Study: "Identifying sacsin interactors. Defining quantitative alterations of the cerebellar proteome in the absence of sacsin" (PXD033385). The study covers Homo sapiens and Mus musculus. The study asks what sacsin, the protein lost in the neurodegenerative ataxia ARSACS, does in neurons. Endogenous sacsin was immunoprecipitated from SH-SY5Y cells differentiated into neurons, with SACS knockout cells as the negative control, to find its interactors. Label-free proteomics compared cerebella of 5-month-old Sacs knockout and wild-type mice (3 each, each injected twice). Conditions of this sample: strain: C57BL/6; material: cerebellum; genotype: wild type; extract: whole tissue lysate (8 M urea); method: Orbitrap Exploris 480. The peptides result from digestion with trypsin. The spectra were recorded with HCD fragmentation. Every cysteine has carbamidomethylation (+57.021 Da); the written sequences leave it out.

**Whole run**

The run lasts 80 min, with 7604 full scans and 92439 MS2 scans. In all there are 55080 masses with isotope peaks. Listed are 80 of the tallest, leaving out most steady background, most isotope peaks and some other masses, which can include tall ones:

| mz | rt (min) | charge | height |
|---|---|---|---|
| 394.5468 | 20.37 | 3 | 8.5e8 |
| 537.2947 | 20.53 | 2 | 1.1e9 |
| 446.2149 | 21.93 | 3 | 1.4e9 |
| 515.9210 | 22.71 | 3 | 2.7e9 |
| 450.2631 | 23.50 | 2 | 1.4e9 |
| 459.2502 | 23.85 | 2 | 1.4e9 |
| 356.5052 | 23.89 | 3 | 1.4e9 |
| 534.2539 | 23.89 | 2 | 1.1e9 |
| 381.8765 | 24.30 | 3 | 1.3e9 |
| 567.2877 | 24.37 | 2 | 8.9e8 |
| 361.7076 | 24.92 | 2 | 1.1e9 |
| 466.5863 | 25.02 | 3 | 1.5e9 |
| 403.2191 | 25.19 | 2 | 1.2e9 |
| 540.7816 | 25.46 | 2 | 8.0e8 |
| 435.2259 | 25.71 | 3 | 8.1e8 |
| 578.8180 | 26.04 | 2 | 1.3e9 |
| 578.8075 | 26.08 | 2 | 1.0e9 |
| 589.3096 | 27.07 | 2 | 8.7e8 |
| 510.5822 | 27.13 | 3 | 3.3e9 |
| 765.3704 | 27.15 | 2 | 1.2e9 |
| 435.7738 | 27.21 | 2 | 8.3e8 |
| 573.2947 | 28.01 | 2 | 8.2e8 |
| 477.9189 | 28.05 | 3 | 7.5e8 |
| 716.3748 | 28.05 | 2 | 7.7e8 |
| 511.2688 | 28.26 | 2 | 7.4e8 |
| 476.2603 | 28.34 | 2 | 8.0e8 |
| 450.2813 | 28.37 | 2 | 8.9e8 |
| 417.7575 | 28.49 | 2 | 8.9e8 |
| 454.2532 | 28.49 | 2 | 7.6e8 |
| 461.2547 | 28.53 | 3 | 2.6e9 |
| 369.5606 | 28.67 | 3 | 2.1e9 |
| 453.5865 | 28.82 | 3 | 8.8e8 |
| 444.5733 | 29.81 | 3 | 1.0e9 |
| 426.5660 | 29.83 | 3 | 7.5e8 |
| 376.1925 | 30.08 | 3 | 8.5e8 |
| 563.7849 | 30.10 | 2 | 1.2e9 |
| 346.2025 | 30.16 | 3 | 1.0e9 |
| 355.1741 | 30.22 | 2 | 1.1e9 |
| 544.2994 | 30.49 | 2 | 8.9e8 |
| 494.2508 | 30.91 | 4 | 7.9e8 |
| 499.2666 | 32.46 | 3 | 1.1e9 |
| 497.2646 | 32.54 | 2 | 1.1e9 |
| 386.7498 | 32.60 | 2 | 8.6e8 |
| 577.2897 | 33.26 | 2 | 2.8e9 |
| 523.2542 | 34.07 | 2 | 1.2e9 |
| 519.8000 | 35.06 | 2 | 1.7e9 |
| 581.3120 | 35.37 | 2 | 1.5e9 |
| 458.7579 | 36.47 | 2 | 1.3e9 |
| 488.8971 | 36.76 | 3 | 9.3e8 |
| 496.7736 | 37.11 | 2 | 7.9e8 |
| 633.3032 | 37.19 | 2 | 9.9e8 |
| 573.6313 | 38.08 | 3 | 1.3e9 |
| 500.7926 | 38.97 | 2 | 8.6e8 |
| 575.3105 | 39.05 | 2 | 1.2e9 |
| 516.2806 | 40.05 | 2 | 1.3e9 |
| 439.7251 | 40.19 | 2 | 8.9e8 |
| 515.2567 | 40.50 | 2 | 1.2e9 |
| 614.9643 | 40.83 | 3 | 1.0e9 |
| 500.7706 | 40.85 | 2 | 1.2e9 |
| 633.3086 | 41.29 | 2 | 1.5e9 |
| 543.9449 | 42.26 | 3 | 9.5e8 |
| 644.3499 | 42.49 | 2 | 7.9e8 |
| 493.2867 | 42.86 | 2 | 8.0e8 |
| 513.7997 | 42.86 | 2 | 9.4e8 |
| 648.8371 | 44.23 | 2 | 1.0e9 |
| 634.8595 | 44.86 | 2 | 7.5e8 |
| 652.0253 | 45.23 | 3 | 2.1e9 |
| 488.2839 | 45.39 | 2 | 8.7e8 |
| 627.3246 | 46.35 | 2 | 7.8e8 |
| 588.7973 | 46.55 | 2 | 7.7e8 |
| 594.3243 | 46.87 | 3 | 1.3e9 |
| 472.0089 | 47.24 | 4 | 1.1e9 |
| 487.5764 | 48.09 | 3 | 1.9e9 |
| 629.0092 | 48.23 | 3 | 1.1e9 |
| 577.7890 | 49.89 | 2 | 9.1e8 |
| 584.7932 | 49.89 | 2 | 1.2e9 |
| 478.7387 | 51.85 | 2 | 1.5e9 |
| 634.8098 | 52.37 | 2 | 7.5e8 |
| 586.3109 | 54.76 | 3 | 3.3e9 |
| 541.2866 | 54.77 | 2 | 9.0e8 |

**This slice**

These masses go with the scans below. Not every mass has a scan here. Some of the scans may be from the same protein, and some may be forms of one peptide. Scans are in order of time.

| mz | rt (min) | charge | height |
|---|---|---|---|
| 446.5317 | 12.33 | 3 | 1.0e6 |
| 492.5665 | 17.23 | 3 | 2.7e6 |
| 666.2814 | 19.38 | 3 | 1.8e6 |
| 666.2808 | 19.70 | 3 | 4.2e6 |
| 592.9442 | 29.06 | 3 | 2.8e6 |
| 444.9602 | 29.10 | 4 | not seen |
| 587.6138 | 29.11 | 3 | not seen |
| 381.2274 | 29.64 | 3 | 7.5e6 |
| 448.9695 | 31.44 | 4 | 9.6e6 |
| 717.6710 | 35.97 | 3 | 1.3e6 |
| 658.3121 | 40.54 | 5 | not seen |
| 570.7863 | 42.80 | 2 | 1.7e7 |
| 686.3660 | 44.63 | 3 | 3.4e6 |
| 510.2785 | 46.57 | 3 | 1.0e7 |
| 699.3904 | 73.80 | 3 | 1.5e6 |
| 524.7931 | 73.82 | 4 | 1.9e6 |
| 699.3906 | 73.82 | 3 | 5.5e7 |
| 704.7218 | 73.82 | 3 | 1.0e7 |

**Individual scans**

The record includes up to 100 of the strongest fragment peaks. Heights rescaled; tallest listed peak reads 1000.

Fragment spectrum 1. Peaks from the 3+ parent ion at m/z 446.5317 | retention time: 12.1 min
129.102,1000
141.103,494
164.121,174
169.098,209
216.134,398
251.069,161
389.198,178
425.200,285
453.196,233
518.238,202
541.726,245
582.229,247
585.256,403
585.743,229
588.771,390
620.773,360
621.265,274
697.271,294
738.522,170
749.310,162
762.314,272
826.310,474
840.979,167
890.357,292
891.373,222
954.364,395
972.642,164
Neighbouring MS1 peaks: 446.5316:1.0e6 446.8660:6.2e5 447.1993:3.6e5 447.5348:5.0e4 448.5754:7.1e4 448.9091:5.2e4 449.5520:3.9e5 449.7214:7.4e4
Putative peptide: PASKQEDEM(+15.99)MR (0.50) / PASKQEDEMM(+15.99)R (0.50)
The fragments leave the site open.
Source protein: Actin-related protein 2/3 complex subunit 3 (Arpc3, Q9JM76)
Peaks accounted for, assuming the first: a2 141.103, b2 169.098, int(SK) 216.134, y3-CH4SO 389.198, precursor-CH4SO 3+ 425.200, y3 453.196, y4-CH4SO 518.238, y8 2+ 541.726, y4 582.229, y9 2+ 585.256, y10-CH4SO 2+ 588.771, y10 2+ 620.773, y5 697.271, y6-CH4SO 762.314, y6 826.310, y7 954.364

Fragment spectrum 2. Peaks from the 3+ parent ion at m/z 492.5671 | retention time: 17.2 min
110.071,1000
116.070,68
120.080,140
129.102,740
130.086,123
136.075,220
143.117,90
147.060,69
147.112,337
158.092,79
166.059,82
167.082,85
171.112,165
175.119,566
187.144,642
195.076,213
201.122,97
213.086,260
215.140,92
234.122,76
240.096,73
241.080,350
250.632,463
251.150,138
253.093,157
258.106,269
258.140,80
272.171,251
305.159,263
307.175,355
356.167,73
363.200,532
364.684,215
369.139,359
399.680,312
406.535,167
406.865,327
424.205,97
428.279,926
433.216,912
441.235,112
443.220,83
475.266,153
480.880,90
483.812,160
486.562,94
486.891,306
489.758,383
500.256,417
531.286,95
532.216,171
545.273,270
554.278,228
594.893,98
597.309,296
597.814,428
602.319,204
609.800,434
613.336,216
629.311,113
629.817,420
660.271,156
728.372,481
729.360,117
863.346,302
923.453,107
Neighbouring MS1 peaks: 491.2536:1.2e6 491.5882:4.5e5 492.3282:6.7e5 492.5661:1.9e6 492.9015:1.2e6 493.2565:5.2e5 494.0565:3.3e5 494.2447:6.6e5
Putative peptide: (-18.01)-EEQELHDIHSTR (0.75)
Source protein: Neuronal membrane glycoprotein M6-a (Gpm6a, P35802), if the peptide is right
Peaks accounted for: immonium H 110.071, y1-NH3 158.092, y1 175.119, a2 213.086, int(EQ-H2O) 240.096, b2 241.080, y4 2+ 250.632, int(LH) 251.150, int(HD) 253.093, int(EQ) 258.106, y5 2+ 307.175, y3 363.200, y6 2+ 364.684, b3 369.139, y7-H2O 2+ 424.205, y7 2+ 433.216, precursor-H2O 3+ 486.562, precursor-NH3 3+ 486.891, y8 2+ 489.758, y4 500.256, y9-H2O 2+ 545.273, y9 2+ 554.278, y10-NH3 2+ 609.800, y5 613.336, y6 728.372, b7 863.346

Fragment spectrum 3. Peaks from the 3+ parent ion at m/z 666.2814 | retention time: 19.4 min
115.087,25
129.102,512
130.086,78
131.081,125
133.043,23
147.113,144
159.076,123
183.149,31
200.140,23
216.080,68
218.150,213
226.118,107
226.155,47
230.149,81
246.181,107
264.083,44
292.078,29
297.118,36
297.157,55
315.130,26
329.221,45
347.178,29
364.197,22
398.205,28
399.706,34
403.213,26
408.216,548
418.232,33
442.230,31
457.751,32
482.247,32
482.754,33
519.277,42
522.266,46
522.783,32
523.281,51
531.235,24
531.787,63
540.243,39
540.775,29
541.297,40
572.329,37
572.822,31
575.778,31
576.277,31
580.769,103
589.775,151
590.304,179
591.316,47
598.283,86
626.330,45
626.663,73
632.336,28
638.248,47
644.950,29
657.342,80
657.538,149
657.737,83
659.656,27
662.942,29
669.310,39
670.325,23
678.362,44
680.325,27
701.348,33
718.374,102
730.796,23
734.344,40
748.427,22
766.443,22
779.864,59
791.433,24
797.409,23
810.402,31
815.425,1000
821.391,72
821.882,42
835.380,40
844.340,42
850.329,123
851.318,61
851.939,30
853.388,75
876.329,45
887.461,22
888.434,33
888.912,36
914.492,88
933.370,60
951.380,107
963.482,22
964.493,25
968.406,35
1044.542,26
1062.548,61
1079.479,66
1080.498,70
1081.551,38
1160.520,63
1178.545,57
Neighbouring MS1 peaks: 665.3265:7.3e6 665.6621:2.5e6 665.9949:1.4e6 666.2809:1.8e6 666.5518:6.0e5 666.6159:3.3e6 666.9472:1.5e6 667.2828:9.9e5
Putative peptide: CMM(+15.99)AQYNRHDSPEDVK (0.90)
Source protein: Stress-induced-phosphoprotein 1 (Stip1, Q60864)
Peaks accounted for: y1-H2O 129.102, y1-NH3 130.086, a1 133.043, y1 147.113, y2 246.181, a2 264.083, b2 292.078, y10-H2O 2+ 589.775, precursor-CH4SO 3+ 644.950, y13 2+ 779.864, b7-CH4SO 851.318, y14 2+ 853.388, b14 2+ 876.329, y10-H2O 1178.545

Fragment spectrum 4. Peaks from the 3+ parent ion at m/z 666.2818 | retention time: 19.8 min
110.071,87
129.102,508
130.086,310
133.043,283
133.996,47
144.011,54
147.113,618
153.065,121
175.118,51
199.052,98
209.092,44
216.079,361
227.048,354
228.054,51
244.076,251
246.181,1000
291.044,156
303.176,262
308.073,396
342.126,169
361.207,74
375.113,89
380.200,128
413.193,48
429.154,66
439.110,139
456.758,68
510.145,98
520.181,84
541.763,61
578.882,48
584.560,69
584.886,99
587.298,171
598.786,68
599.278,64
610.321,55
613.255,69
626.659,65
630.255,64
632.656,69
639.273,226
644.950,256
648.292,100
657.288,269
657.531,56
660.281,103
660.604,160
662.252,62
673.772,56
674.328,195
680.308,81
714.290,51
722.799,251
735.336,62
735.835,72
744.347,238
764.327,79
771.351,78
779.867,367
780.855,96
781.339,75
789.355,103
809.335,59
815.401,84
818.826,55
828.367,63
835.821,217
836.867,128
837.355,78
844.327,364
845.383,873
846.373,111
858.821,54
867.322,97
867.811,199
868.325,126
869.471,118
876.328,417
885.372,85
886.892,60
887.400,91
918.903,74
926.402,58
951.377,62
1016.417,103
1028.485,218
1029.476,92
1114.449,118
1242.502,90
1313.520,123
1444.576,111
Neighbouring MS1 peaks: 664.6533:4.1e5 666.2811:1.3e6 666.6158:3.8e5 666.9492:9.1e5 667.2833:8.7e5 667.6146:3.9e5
Same precursor as scan 3 and at about the same time. A modification may sit on another residue here, which would move the fragments between the two sites. Shared peaks include scan 3's b14 2+, y1, y2 and y13 2+.
Putative peptide: CM(+15.99)MAQYNRHDSPEDVK (0.99)
Source protein: Stress-induced-phosphoprotein 1 (Stip1, Q60864)
Peaks accounted for: immonium H 110.071, y1-H2O 129.102, y1-NH3 130.086, a1 133.043, y1 147.113, b2-CH4SO 244.076, y2 246.181, b2 308.073, int(PED) 342.126, y3 361.207, b3-CH4SO 375.113, b3 439.110, b4 510.145, y9 2+ 541.763, y5 587.298, y10 2+ 598.786, precursor-CH4SO 3+ 644.950, precursor-H2O 3+ 660.281, precursor-NH3 3+ 660.604, b10 2+ 662.252, y6 674.328, y11 2+ 680.308, y12-H2O 2+ 735.336, y12-NH3 2+ 735.835, y12 2+ 744.347, y7-H2O 771.351, y13 2+ 779.867, y7 789.355, b13 2+ 818.826, y14-NH3 2+ 836.867, y14 2+ 845.383, b14-H2O 2+ 867.322, b14-NH3 2+ 867.811, b14 2+ 876.328, y15 2+ 918.903

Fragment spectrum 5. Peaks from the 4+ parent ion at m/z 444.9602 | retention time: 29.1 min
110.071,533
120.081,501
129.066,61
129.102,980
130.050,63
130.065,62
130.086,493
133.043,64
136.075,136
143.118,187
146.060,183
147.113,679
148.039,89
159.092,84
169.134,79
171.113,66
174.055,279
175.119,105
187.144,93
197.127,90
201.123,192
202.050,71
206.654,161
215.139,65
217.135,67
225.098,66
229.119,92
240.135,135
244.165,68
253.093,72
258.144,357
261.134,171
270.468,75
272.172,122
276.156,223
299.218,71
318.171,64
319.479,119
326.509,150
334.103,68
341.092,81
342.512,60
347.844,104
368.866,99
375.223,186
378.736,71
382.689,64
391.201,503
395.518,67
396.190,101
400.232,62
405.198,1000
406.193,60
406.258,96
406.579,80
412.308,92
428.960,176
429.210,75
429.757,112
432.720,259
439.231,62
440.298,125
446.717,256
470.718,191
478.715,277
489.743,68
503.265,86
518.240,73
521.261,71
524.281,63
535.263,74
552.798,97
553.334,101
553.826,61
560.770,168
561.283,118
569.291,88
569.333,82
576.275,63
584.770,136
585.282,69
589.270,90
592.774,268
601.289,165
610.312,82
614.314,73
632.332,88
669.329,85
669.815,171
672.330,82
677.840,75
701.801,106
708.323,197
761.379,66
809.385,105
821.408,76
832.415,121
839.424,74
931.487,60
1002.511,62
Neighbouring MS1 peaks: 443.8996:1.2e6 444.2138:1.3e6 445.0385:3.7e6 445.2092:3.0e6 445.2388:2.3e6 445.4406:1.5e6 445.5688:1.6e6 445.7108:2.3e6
Putative peptide: RKEEEHM(+15.99)IDW(+31.99)VEK (0.90)
Source protein: ATP synthase peripheral stalk subunit b, mitochondrial (Atp5pb, Q9CQQ7)
Peaks accounted for: immonium H 110.071, y1-H2O 129.102, y1-NH3 130.086, y1 147.113, immonium W 159.092, y2-H2O 258.144, b6 3+ 270.468, y2 276.156, b7 3+ 319.479, y3 375.223, b9 3+ 395.518, b6-H2O 2+ 396.190, b6 2+ 405.198, precursor-CH4SO 4+ 428.960, precursor-CH4SO 4+ isotope 429.210, b7 2+ 478.715, b8 2+ 535.263, y4-NH3 576.275, b9 2+ 592.774, b5 672.330, b10 2+ 701.801, y5 708.323, b6 809.385, y6 821.408

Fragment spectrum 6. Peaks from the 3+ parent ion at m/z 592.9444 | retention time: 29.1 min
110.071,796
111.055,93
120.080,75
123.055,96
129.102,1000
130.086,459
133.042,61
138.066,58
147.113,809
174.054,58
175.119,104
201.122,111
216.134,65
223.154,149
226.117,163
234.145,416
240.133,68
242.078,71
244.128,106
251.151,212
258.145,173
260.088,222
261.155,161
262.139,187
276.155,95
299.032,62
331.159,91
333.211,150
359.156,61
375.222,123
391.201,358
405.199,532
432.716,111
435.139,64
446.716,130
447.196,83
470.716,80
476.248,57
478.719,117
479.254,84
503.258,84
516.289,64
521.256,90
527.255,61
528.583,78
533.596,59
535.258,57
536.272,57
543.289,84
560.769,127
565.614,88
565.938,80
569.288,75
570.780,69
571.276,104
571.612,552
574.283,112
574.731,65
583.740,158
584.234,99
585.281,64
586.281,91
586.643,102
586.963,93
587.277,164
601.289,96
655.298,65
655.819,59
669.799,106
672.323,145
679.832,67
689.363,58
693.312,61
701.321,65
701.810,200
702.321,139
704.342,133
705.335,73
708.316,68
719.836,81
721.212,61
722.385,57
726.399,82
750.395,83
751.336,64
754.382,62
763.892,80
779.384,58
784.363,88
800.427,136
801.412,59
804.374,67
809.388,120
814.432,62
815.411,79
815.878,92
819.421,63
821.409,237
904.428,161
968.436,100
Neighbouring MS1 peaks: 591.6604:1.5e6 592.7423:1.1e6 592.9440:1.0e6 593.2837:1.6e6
The same neutral mass as scan 5, in a different charge state and at about the same time. Recurring here: that scan's b7 2+, b8 2+, b10 2+, y1, y2, y3, y5 and y6.
Putative peptide: RKEEEHM(+15.99)IDW(+31.99)VEK (0.90)
Source protein: ATP synthase peripheral stalk subunit b, mitochondrial (Atp5pb, Q9CQQ7)
Peaks accounted for: immonium H 110.071, y1-H2O 129.102, y1-NH3 130.086, y1 147.113, y2-H2O 258.145, y2 276.155, y3 375.222, b6 2+ 405.199, b7 2+ 478.719, b8 2+ 535.258, b4 543.289, precursor-CH4SO 3+ 571.612, precursor-NH3 3+ 587.277, b5-NH3 655.298, b5 672.323, b10 2+ 701.810, y5 708.316, b11 2+ 751.336, y6-NH3 804.374, b6 809.388, b12 2+ 815.878, y6 821.409, y7 968.436

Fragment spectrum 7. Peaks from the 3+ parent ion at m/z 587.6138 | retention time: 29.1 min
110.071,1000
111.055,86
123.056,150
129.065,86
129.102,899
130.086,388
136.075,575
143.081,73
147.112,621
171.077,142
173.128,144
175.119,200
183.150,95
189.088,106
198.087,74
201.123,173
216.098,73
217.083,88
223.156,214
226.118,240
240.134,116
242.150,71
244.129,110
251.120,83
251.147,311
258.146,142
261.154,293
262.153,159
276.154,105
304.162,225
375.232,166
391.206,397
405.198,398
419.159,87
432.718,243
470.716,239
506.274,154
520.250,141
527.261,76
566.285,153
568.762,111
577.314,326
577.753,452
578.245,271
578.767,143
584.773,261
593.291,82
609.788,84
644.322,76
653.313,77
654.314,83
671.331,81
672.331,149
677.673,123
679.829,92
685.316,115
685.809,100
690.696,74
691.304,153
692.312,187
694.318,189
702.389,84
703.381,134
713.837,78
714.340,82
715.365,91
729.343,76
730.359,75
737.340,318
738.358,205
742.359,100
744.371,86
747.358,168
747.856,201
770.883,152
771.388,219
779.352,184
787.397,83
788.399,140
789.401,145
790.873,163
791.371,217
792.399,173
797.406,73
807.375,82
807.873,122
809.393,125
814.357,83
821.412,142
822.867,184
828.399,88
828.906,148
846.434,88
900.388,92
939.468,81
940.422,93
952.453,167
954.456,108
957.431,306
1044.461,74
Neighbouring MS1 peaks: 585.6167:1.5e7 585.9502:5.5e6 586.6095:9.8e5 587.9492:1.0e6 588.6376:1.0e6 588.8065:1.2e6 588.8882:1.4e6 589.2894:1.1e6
Relative to scan 6, this peptide measures about 15.99 Da lighter. The peaks in common include that scan's b5, b6, b6 2+, y1, y2 and y6. Shifted by that mass, divided by the ion's charge: that scan's b7 2+ to 470.716, b8 2+ to 527.261, b12 2+ to 807.873, y7 to 952.453.
Putative peptide: RKEEEHMIDW(+31.99)VEK (0.90)
Source protein: ATP synthase peripheral stalk subunit b, mitochondrial (Atp5pb, Q9CQQ7)
Peaks accounted for: immonium H 110.071, y1-H2O 129.102, y1-NH3 130.086, y1 147.112, y2-H2O 258.146, y2 276.154, b6 2+ 405.198, b7 2+ 470.716, b8 2+ 527.261, b9 2+ 584.773, y4 593.291, y9 2+ 609.788, b5-H2O 654.314, b5 672.331, y5-NH3 691.304, b6-H2O 791.371, b12 2+ 807.873, b6 809.393, y6 821.412, b7 940.422, y7 952.453

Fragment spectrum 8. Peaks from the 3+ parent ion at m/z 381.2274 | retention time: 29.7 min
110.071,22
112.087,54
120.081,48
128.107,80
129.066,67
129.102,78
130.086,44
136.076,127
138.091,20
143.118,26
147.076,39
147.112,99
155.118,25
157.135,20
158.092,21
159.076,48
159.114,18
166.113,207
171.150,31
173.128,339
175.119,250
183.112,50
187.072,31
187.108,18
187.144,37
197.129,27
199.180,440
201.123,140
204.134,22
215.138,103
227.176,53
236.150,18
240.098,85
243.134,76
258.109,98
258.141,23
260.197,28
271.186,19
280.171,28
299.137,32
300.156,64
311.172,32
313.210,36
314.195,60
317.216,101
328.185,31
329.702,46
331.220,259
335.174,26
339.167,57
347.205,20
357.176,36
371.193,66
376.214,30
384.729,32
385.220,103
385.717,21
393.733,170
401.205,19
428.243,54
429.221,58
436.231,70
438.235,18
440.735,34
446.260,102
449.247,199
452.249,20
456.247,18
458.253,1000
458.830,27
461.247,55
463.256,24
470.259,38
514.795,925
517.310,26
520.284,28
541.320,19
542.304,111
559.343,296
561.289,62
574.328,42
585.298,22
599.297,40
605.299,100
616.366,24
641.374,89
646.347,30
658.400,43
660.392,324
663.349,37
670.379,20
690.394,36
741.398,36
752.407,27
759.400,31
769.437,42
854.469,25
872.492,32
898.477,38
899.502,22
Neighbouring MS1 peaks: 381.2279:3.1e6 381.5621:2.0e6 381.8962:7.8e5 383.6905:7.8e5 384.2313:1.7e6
Putative peptide: IIEQVLDRR (0.99)
Source protein: Vacuolar protein sorting-associated protein 33B (Vps33b, P59016)
Peaks accounted for: immonium R-NH3 112.087, y1-NH3 158.092, y2 2+ 166.113, y1 175.119, a2 199.180, int(IE-CO) 215.138, b2 227.176, int(EQ-H2O) 240.098, int(IE) 243.134, int(EQ) 258.109, y4 2+ 280.171, y2-H2O 313.210, y2-NH3 314.195, int(VLD) 328.185, y5 2+ 329.702, y2 331.220, int(EQV-H2O) 339.167, int(EQV) 357.176, int(IEQ) 371.193, y6-H2O 2+ 384.729, y6-NH3 2+ 385.220, y6 2+ 393.733, y3-NH3 429.221, y7-H2O 2+ 449.247, int(QVLD) 456.247, y7 2+ 458.253, int(IEQV) 470.259, y8 2+ 514.795, y4-H2O 541.320, y4-NH3 542.304, y5-NH3 641.374, y5 658.400, y6-NH3 769.437, y7-NH3 898.477

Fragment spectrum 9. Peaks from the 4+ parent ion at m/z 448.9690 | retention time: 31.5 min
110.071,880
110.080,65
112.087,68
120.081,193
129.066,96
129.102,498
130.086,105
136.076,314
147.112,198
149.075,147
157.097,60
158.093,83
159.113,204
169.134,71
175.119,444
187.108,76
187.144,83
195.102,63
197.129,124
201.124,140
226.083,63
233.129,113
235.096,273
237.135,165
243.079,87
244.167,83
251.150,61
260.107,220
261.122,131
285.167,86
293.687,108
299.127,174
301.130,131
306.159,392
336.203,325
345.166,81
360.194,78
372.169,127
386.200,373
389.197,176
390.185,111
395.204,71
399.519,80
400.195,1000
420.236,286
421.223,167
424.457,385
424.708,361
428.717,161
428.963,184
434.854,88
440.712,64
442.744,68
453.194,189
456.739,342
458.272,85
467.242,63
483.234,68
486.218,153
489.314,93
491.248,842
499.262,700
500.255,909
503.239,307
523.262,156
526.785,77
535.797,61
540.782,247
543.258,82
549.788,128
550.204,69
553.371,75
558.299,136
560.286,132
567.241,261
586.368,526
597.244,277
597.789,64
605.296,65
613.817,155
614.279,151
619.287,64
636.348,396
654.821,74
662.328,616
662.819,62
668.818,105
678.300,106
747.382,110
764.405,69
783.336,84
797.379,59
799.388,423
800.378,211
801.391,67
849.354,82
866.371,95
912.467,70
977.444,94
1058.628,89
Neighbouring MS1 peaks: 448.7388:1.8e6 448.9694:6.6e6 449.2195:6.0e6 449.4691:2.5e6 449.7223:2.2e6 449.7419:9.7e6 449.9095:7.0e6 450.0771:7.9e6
Putative peptide: NRLDYHISVQNM(+15.99)MR (0.85) / NRLDYHISVQNMM(+15.99)R (0.10)
The fragments leave the site open.
Source protein: ATP synthase peripheral stalk subunit b, mitochondrial (Atp5pb, Q9CQQ7)
Peaks accounted for, assuming the first: immonium H 110.071, immonium R-NH3 112.087, immonium Y 136.076, y1-NH3 158.093, int(SV-CO) 159.113, y1 175.119, int(SV) 187.108, int(IS) 201.124, int(HI) 251.150, int(YH) 301.130, y2 306.159, y3-CH4SO 389.197, b6 2+ 400.195, y3 453.194, b7 2+ 456.739, b8-H2O 2+ 491.248, b4 499.262, b8 2+ 500.255, y4-CH4SO 503.239, b9-H2O 2+ 540.782, b9 2+ 549.788, y4 567.241, b10 2+ 613.817, b5 662.328, b6 799.388, b7 912.467

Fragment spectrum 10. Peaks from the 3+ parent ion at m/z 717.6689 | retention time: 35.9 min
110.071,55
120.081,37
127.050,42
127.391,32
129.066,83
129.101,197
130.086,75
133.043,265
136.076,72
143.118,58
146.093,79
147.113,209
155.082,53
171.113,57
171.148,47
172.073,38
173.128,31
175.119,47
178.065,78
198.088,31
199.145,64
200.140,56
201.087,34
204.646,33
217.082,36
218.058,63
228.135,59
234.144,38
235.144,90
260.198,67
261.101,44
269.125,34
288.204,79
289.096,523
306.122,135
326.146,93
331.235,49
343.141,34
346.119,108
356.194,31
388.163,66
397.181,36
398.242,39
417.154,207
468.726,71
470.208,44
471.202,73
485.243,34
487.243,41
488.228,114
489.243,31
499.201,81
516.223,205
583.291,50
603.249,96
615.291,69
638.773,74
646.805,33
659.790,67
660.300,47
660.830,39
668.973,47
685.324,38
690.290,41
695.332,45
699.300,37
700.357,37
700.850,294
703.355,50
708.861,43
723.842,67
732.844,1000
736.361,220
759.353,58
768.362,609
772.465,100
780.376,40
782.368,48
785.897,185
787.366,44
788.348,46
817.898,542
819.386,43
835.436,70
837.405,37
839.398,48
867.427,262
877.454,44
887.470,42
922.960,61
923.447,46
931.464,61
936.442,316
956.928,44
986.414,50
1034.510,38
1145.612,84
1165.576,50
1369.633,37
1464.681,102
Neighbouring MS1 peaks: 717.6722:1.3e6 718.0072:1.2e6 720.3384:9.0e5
Putative peptide: AGCQVVAPSDMM(+15.99)DGRVEAIK at M+1 (0.55) / AGCQVVAPSDM(+15.99)MDGRVEAIK at M+1 (0.35)
The fragments leave the site open.
Source protein: Delta-aminolevulinic acid dehydratase (Alad, P10518)
Peaks accounted for, assuming the first: b2 129.066, y1-H2O 129.101, y1-NH3 130.086, immonium C(cam) 133.043, int(VA-CO) 143.118, y1 147.113, int(VA) 171.113, int(VV-CO) 171.148, int(VV) 199.145, int(QV-CO) 200.140, int(EA) 201.087, int(GC) 218.058, int(QV) 228.135, y2 260.198, a3 261.101, b3 289.096, y3 331.235, int(GCQ) 346.119, int(CQV) 388.163, int(QVVA) 398.242, b4 417.154, a5 488.228, b5-NH3 499.201, b5 516.223, y10 2+ 583.291, b6 615.291, y13-CH4SO 2+ 700.850, y13-H2O 2+ 723.842, y13 2+ 732.844, y14-CH4SO 2+ 736.361, y14-H2O 2+ 759.353, y14 2+ 768.362, y7 772.465, y15-CH4SO 2+ 785.897, y15 2+ 817.898, y16-CH4SO 2+ 835.436, y16 2+ 867.427, y17 2+ 931.464, y10 1165.576, y13 1464.681

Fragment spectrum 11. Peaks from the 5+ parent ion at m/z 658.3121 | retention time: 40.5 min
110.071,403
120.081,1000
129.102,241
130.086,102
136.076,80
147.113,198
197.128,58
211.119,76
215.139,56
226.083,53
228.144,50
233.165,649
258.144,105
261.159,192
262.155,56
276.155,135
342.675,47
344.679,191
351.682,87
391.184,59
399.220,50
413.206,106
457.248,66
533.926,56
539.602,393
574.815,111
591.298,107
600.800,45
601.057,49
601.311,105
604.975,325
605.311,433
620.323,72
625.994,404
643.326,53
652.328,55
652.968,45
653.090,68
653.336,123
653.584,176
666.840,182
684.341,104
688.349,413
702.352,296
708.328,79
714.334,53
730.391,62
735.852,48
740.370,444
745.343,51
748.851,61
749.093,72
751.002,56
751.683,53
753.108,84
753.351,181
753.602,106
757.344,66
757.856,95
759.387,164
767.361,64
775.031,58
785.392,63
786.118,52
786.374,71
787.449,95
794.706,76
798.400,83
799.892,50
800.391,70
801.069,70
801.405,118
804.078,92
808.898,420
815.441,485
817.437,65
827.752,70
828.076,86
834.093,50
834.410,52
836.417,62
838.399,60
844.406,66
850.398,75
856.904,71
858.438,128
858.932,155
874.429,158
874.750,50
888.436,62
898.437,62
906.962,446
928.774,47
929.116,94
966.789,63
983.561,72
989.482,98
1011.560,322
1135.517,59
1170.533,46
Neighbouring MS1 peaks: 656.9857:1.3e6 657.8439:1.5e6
Putative peptide: FLENYDAIRVTHETSAHEGQTEAPSIDEK (0.90)
Source protein: Ubiquitin carboxyl-terminal hydrolase isozyme L3 (Uchl3, Q9JKB1)
Peaks accounted for: immonium H 110.071, immonium F 120.081, y1-H2O 129.102, y1-NH3 130.086, immonium Y 136.076, y1 147.113, a2 233.165, y2-H2O 258.144, b2 261.159, y2 276.155, y6 2+ 344.679, y3 391.184, int(PSID) 413.206, y5 591.298, b11-NH3 2+ 653.336, y6 688.349, y7 759.387, b13-NH3 2+ 786.374, b14-H2O 2+ 836.417, y16 2+ 850.398, y24 3+ 874.429, y8 888.436, b25 3+ 928.774, b25 3+ isotope 929.116, y26 3+ 966.789, y9 989.482

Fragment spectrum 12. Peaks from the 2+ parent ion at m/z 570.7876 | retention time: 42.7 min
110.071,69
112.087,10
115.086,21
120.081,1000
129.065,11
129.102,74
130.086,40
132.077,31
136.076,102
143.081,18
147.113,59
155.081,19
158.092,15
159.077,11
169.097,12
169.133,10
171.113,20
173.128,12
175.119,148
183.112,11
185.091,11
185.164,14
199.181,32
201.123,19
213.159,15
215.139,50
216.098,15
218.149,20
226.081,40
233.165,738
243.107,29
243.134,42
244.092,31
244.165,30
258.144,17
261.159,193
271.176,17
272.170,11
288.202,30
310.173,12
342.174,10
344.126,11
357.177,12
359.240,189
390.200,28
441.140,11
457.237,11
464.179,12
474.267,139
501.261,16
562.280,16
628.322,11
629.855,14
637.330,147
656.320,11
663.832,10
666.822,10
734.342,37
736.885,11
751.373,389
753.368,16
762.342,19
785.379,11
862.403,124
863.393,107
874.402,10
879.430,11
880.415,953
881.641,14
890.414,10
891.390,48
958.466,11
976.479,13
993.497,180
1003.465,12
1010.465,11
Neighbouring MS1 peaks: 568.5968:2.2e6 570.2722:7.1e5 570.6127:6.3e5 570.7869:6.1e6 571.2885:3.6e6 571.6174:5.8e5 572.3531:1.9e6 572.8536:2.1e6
Putative peptide: FLENYDAIR (0.99)
Source protein: Ubiquitin carboxyl-terminal hydrolase isozyme L3 (Uchl3, Q9JKB1)
Peaks accounted for: immonium R-NH3 112.087, immonium F 120.081, immonium Y 136.076, y1-NH3 158.092, y1 175.119, int(LE-CO) 215.139, int(EN-CO) 216.098, int(EN-H2O) 226.081, a2 233.165, int(LE) 243.134, int(EN) 244.092, b2 261.159, y2-NH3 271.176, y2 288.202, int(LEN) 357.177, y3 359.240, b3 390.200, y4-NH3 457.237, int(NYDA) 464.179, y4 474.267, precursor-NH3 2+ 562.280, y5 637.330, y6-NH3 734.342, y6 751.373, y7-H2O 862.403, y7-NH3 863.393, y7 880.415, y8-NH3 976.479, y8 993.497

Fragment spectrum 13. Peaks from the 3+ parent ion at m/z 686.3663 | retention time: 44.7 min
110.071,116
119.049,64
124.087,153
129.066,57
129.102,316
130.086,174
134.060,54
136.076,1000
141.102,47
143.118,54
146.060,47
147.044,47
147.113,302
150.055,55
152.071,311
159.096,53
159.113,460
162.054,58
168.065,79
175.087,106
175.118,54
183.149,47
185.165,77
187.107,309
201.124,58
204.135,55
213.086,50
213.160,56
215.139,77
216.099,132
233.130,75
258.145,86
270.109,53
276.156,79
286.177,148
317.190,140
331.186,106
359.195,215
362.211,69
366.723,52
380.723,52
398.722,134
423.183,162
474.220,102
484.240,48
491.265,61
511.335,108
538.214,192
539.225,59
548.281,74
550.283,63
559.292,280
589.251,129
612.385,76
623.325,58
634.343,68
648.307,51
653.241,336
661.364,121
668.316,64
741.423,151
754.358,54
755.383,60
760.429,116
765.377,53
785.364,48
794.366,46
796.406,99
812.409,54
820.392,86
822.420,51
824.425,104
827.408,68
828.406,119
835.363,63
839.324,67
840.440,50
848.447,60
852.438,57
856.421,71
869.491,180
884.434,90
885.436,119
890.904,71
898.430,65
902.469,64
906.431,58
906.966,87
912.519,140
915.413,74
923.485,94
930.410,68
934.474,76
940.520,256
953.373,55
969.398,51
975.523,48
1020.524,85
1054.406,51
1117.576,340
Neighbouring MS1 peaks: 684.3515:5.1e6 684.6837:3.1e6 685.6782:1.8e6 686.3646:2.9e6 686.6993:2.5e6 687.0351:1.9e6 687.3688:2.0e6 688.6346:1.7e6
Putative peptide: RAGLLTEQAPGDTLTAVESK (0.85)
Source protein: Vacuolar protein sorting-associated protein 33B (Vps33b, P59016)
Peaks accounted for: y1-H2O 129.102, y1-NH3 130.086, y1 147.113, y5-H2O 2+ 258.145, int(PGD) 270.109, int(LTA) 286.177, b7-H2O 2+ 362.211, int(PGDTL) 484.240, b5 511.335, y11-H2O 2+ 550.283, y11 2+ 559.292, b6 612.385, y6 634.343, b7 741.423, y15-NH3 2+ 765.377, b8 869.491, y18-NH3 2+ 906.966, b9 940.520, y10 1020.524, y11 1117.576

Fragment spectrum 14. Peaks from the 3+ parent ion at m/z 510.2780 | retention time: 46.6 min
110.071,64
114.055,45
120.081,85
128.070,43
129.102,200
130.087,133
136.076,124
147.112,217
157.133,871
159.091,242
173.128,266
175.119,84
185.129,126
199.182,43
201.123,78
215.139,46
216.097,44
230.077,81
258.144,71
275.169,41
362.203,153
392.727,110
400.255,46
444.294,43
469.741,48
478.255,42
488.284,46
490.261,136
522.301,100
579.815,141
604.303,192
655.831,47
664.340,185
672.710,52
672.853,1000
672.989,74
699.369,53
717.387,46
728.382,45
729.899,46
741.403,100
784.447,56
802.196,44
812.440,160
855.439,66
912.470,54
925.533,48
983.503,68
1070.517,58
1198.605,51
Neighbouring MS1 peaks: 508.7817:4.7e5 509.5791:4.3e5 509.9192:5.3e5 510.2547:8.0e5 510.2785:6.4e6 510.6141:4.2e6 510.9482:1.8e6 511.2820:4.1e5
Putative peptide: ALWDRGLLNGASQK (0.99)
Source protein: Splicing factor 3B subunit 3 (Sf3b3, Q921M3)
Peaks accounted for: y1-H2O 129.102, y1-NH3 130.087, y1 147.112, a2 157.133, immonium W 159.091, b2 185.129, int(SQ) 216.097, y2-NH3 258.144, y2 275.169, y3 362.203, y5 490.261, y10 2+ 522.301, y11 2+ 579.815, y6 604.303, y12-NH3 2+ 664.340, y12 2+ 672.853, y7 717.387, a7 784.447, b7 812.440, b8 925.533

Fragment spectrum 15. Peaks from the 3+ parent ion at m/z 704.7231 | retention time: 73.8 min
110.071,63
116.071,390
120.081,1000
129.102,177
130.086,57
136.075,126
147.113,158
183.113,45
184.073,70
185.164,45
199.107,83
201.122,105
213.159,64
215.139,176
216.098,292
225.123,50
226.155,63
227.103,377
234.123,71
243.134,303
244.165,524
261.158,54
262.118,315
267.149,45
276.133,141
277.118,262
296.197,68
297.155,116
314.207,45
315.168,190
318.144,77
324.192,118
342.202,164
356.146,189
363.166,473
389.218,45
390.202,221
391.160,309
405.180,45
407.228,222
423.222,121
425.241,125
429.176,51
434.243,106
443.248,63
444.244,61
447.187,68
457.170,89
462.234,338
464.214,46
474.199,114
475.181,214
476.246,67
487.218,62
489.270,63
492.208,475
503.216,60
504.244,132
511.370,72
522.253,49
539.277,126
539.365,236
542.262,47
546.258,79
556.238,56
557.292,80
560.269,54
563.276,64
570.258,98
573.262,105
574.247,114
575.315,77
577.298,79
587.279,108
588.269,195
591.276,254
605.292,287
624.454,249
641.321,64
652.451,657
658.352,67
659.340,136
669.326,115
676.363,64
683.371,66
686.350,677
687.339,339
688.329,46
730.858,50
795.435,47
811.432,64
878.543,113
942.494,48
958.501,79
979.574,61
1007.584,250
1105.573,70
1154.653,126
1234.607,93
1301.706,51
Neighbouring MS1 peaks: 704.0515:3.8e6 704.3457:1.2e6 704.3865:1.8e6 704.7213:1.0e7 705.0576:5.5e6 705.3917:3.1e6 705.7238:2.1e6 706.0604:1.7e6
Putative peptide: unknown

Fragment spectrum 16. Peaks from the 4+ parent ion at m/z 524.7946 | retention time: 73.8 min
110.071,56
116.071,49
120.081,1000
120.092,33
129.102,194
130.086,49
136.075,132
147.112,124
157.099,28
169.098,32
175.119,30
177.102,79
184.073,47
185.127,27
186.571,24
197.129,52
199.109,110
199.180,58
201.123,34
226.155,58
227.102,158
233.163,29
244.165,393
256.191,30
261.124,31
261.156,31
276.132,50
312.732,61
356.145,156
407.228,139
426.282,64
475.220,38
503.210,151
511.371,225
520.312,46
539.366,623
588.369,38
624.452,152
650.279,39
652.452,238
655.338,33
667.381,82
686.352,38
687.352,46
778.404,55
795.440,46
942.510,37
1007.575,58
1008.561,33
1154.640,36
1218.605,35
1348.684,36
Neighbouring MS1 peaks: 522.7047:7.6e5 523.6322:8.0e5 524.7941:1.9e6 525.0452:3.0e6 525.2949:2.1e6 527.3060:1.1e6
Putative peptide: VRLGLIPEEFFQFLYPK (0.99)
Source protein: ATP synthase peripheral stalk subunit b, mitochondrial (Atp5pb, Q9CQQ7)
Peaks accounted for: b2-NH3 2+ 120.081, y1-H2O 129.102, y1-NH3 130.086, immonium Y 136.075, y1 147.112, int(PE-CO) 199.109, y2-H2O 226.155, int(PE) 227.102, y2 244.165, int(YP) 261.124, int(FQ) 276.132, int(PEE) 356.145, y3 407.228, b4 426.282, int(PEEF) 503.210, a5 511.371, y4 520.312, b5 539.366, a6 624.452, int(PEEFF) 650.279, b6 652.452, y5 667.381, y6-NH3 778.404, y6 795.440, y7 942.510, y9 1218.605

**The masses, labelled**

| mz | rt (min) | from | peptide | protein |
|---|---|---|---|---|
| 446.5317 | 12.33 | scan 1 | PASKQEDEM(+15.99)MR (site uncertain) | Arpc3 |
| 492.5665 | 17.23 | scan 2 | (-18.01)-EEQELHDIHSTR (uncertain) | Gpm6a, if the peptide is right |
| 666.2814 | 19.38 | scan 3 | CMM(+15.99)AQYNRHDSPEDVK | Stip1 |
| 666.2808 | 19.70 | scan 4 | CM(+15.99)MAQYNRHDSPEDVK | Stip1 |
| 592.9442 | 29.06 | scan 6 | RKEEEHM(+15.99)IDW(+31.99)VEK | Atp5pb |
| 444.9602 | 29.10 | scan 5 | RKEEEHM(+15.99)IDW(+31.99)VEK | Atp5pb |
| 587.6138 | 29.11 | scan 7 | RKEEEHMIDW(+31.99)VEK | Atp5pb |
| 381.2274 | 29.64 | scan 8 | IIEQVLDRR | Vps33b |
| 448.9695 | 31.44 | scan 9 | NRLDYHISVQNM(+15.99)MR (site uncertain) | Atp5pb |
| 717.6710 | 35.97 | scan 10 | AGCQVVAPSDMM(+15.99)DGRVEAIK at M+1 (site uncertain) | Alad |
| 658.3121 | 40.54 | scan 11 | FLENYDAIRVTHETSAHEGQTEAPSIDEK | Uchl3 |
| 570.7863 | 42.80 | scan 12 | FLENYDAIR | Uchl3 |
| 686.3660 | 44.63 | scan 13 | RAGLLTEQAPGDTLTAVESK | Vps33b |
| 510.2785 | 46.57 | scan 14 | ALWDRGLLNGASQK | Sf3b3 |
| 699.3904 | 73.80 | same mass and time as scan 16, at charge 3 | VRLGLIPEEFFQFLYPK | Atp5pb |
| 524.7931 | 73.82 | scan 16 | VRLGLIPEEFFQFLYPK | Atp5pb |
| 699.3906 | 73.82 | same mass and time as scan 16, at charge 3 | VRLGLIPEEFFQFLYPK | Atp5pb |
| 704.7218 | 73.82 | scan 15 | unlabelled | - |

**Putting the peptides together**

- Scans 5, 6, 7, 9 and 16: 3 peptides of ATP synthase peripheral stalk subunit b, mitochondrial (Atp5pb, Q9CQQ7). These scans cover residues 54-70 and 195-221 of its 256 residues.
- Scans 8 and 13: 2 peptides of Vacuolar protein sorting-associated protein 33B (Vps33b, P59016). These scans cover residues 439-458 and 524-532 of its 617 residues.
- Scans 11 and 12: 2 peptides of Ubiquitin carboxyl-terminal hydrolase isozyme L3 (Uchl3, Q9JKB1). These scans cover residues 137-165 of its 230 residues.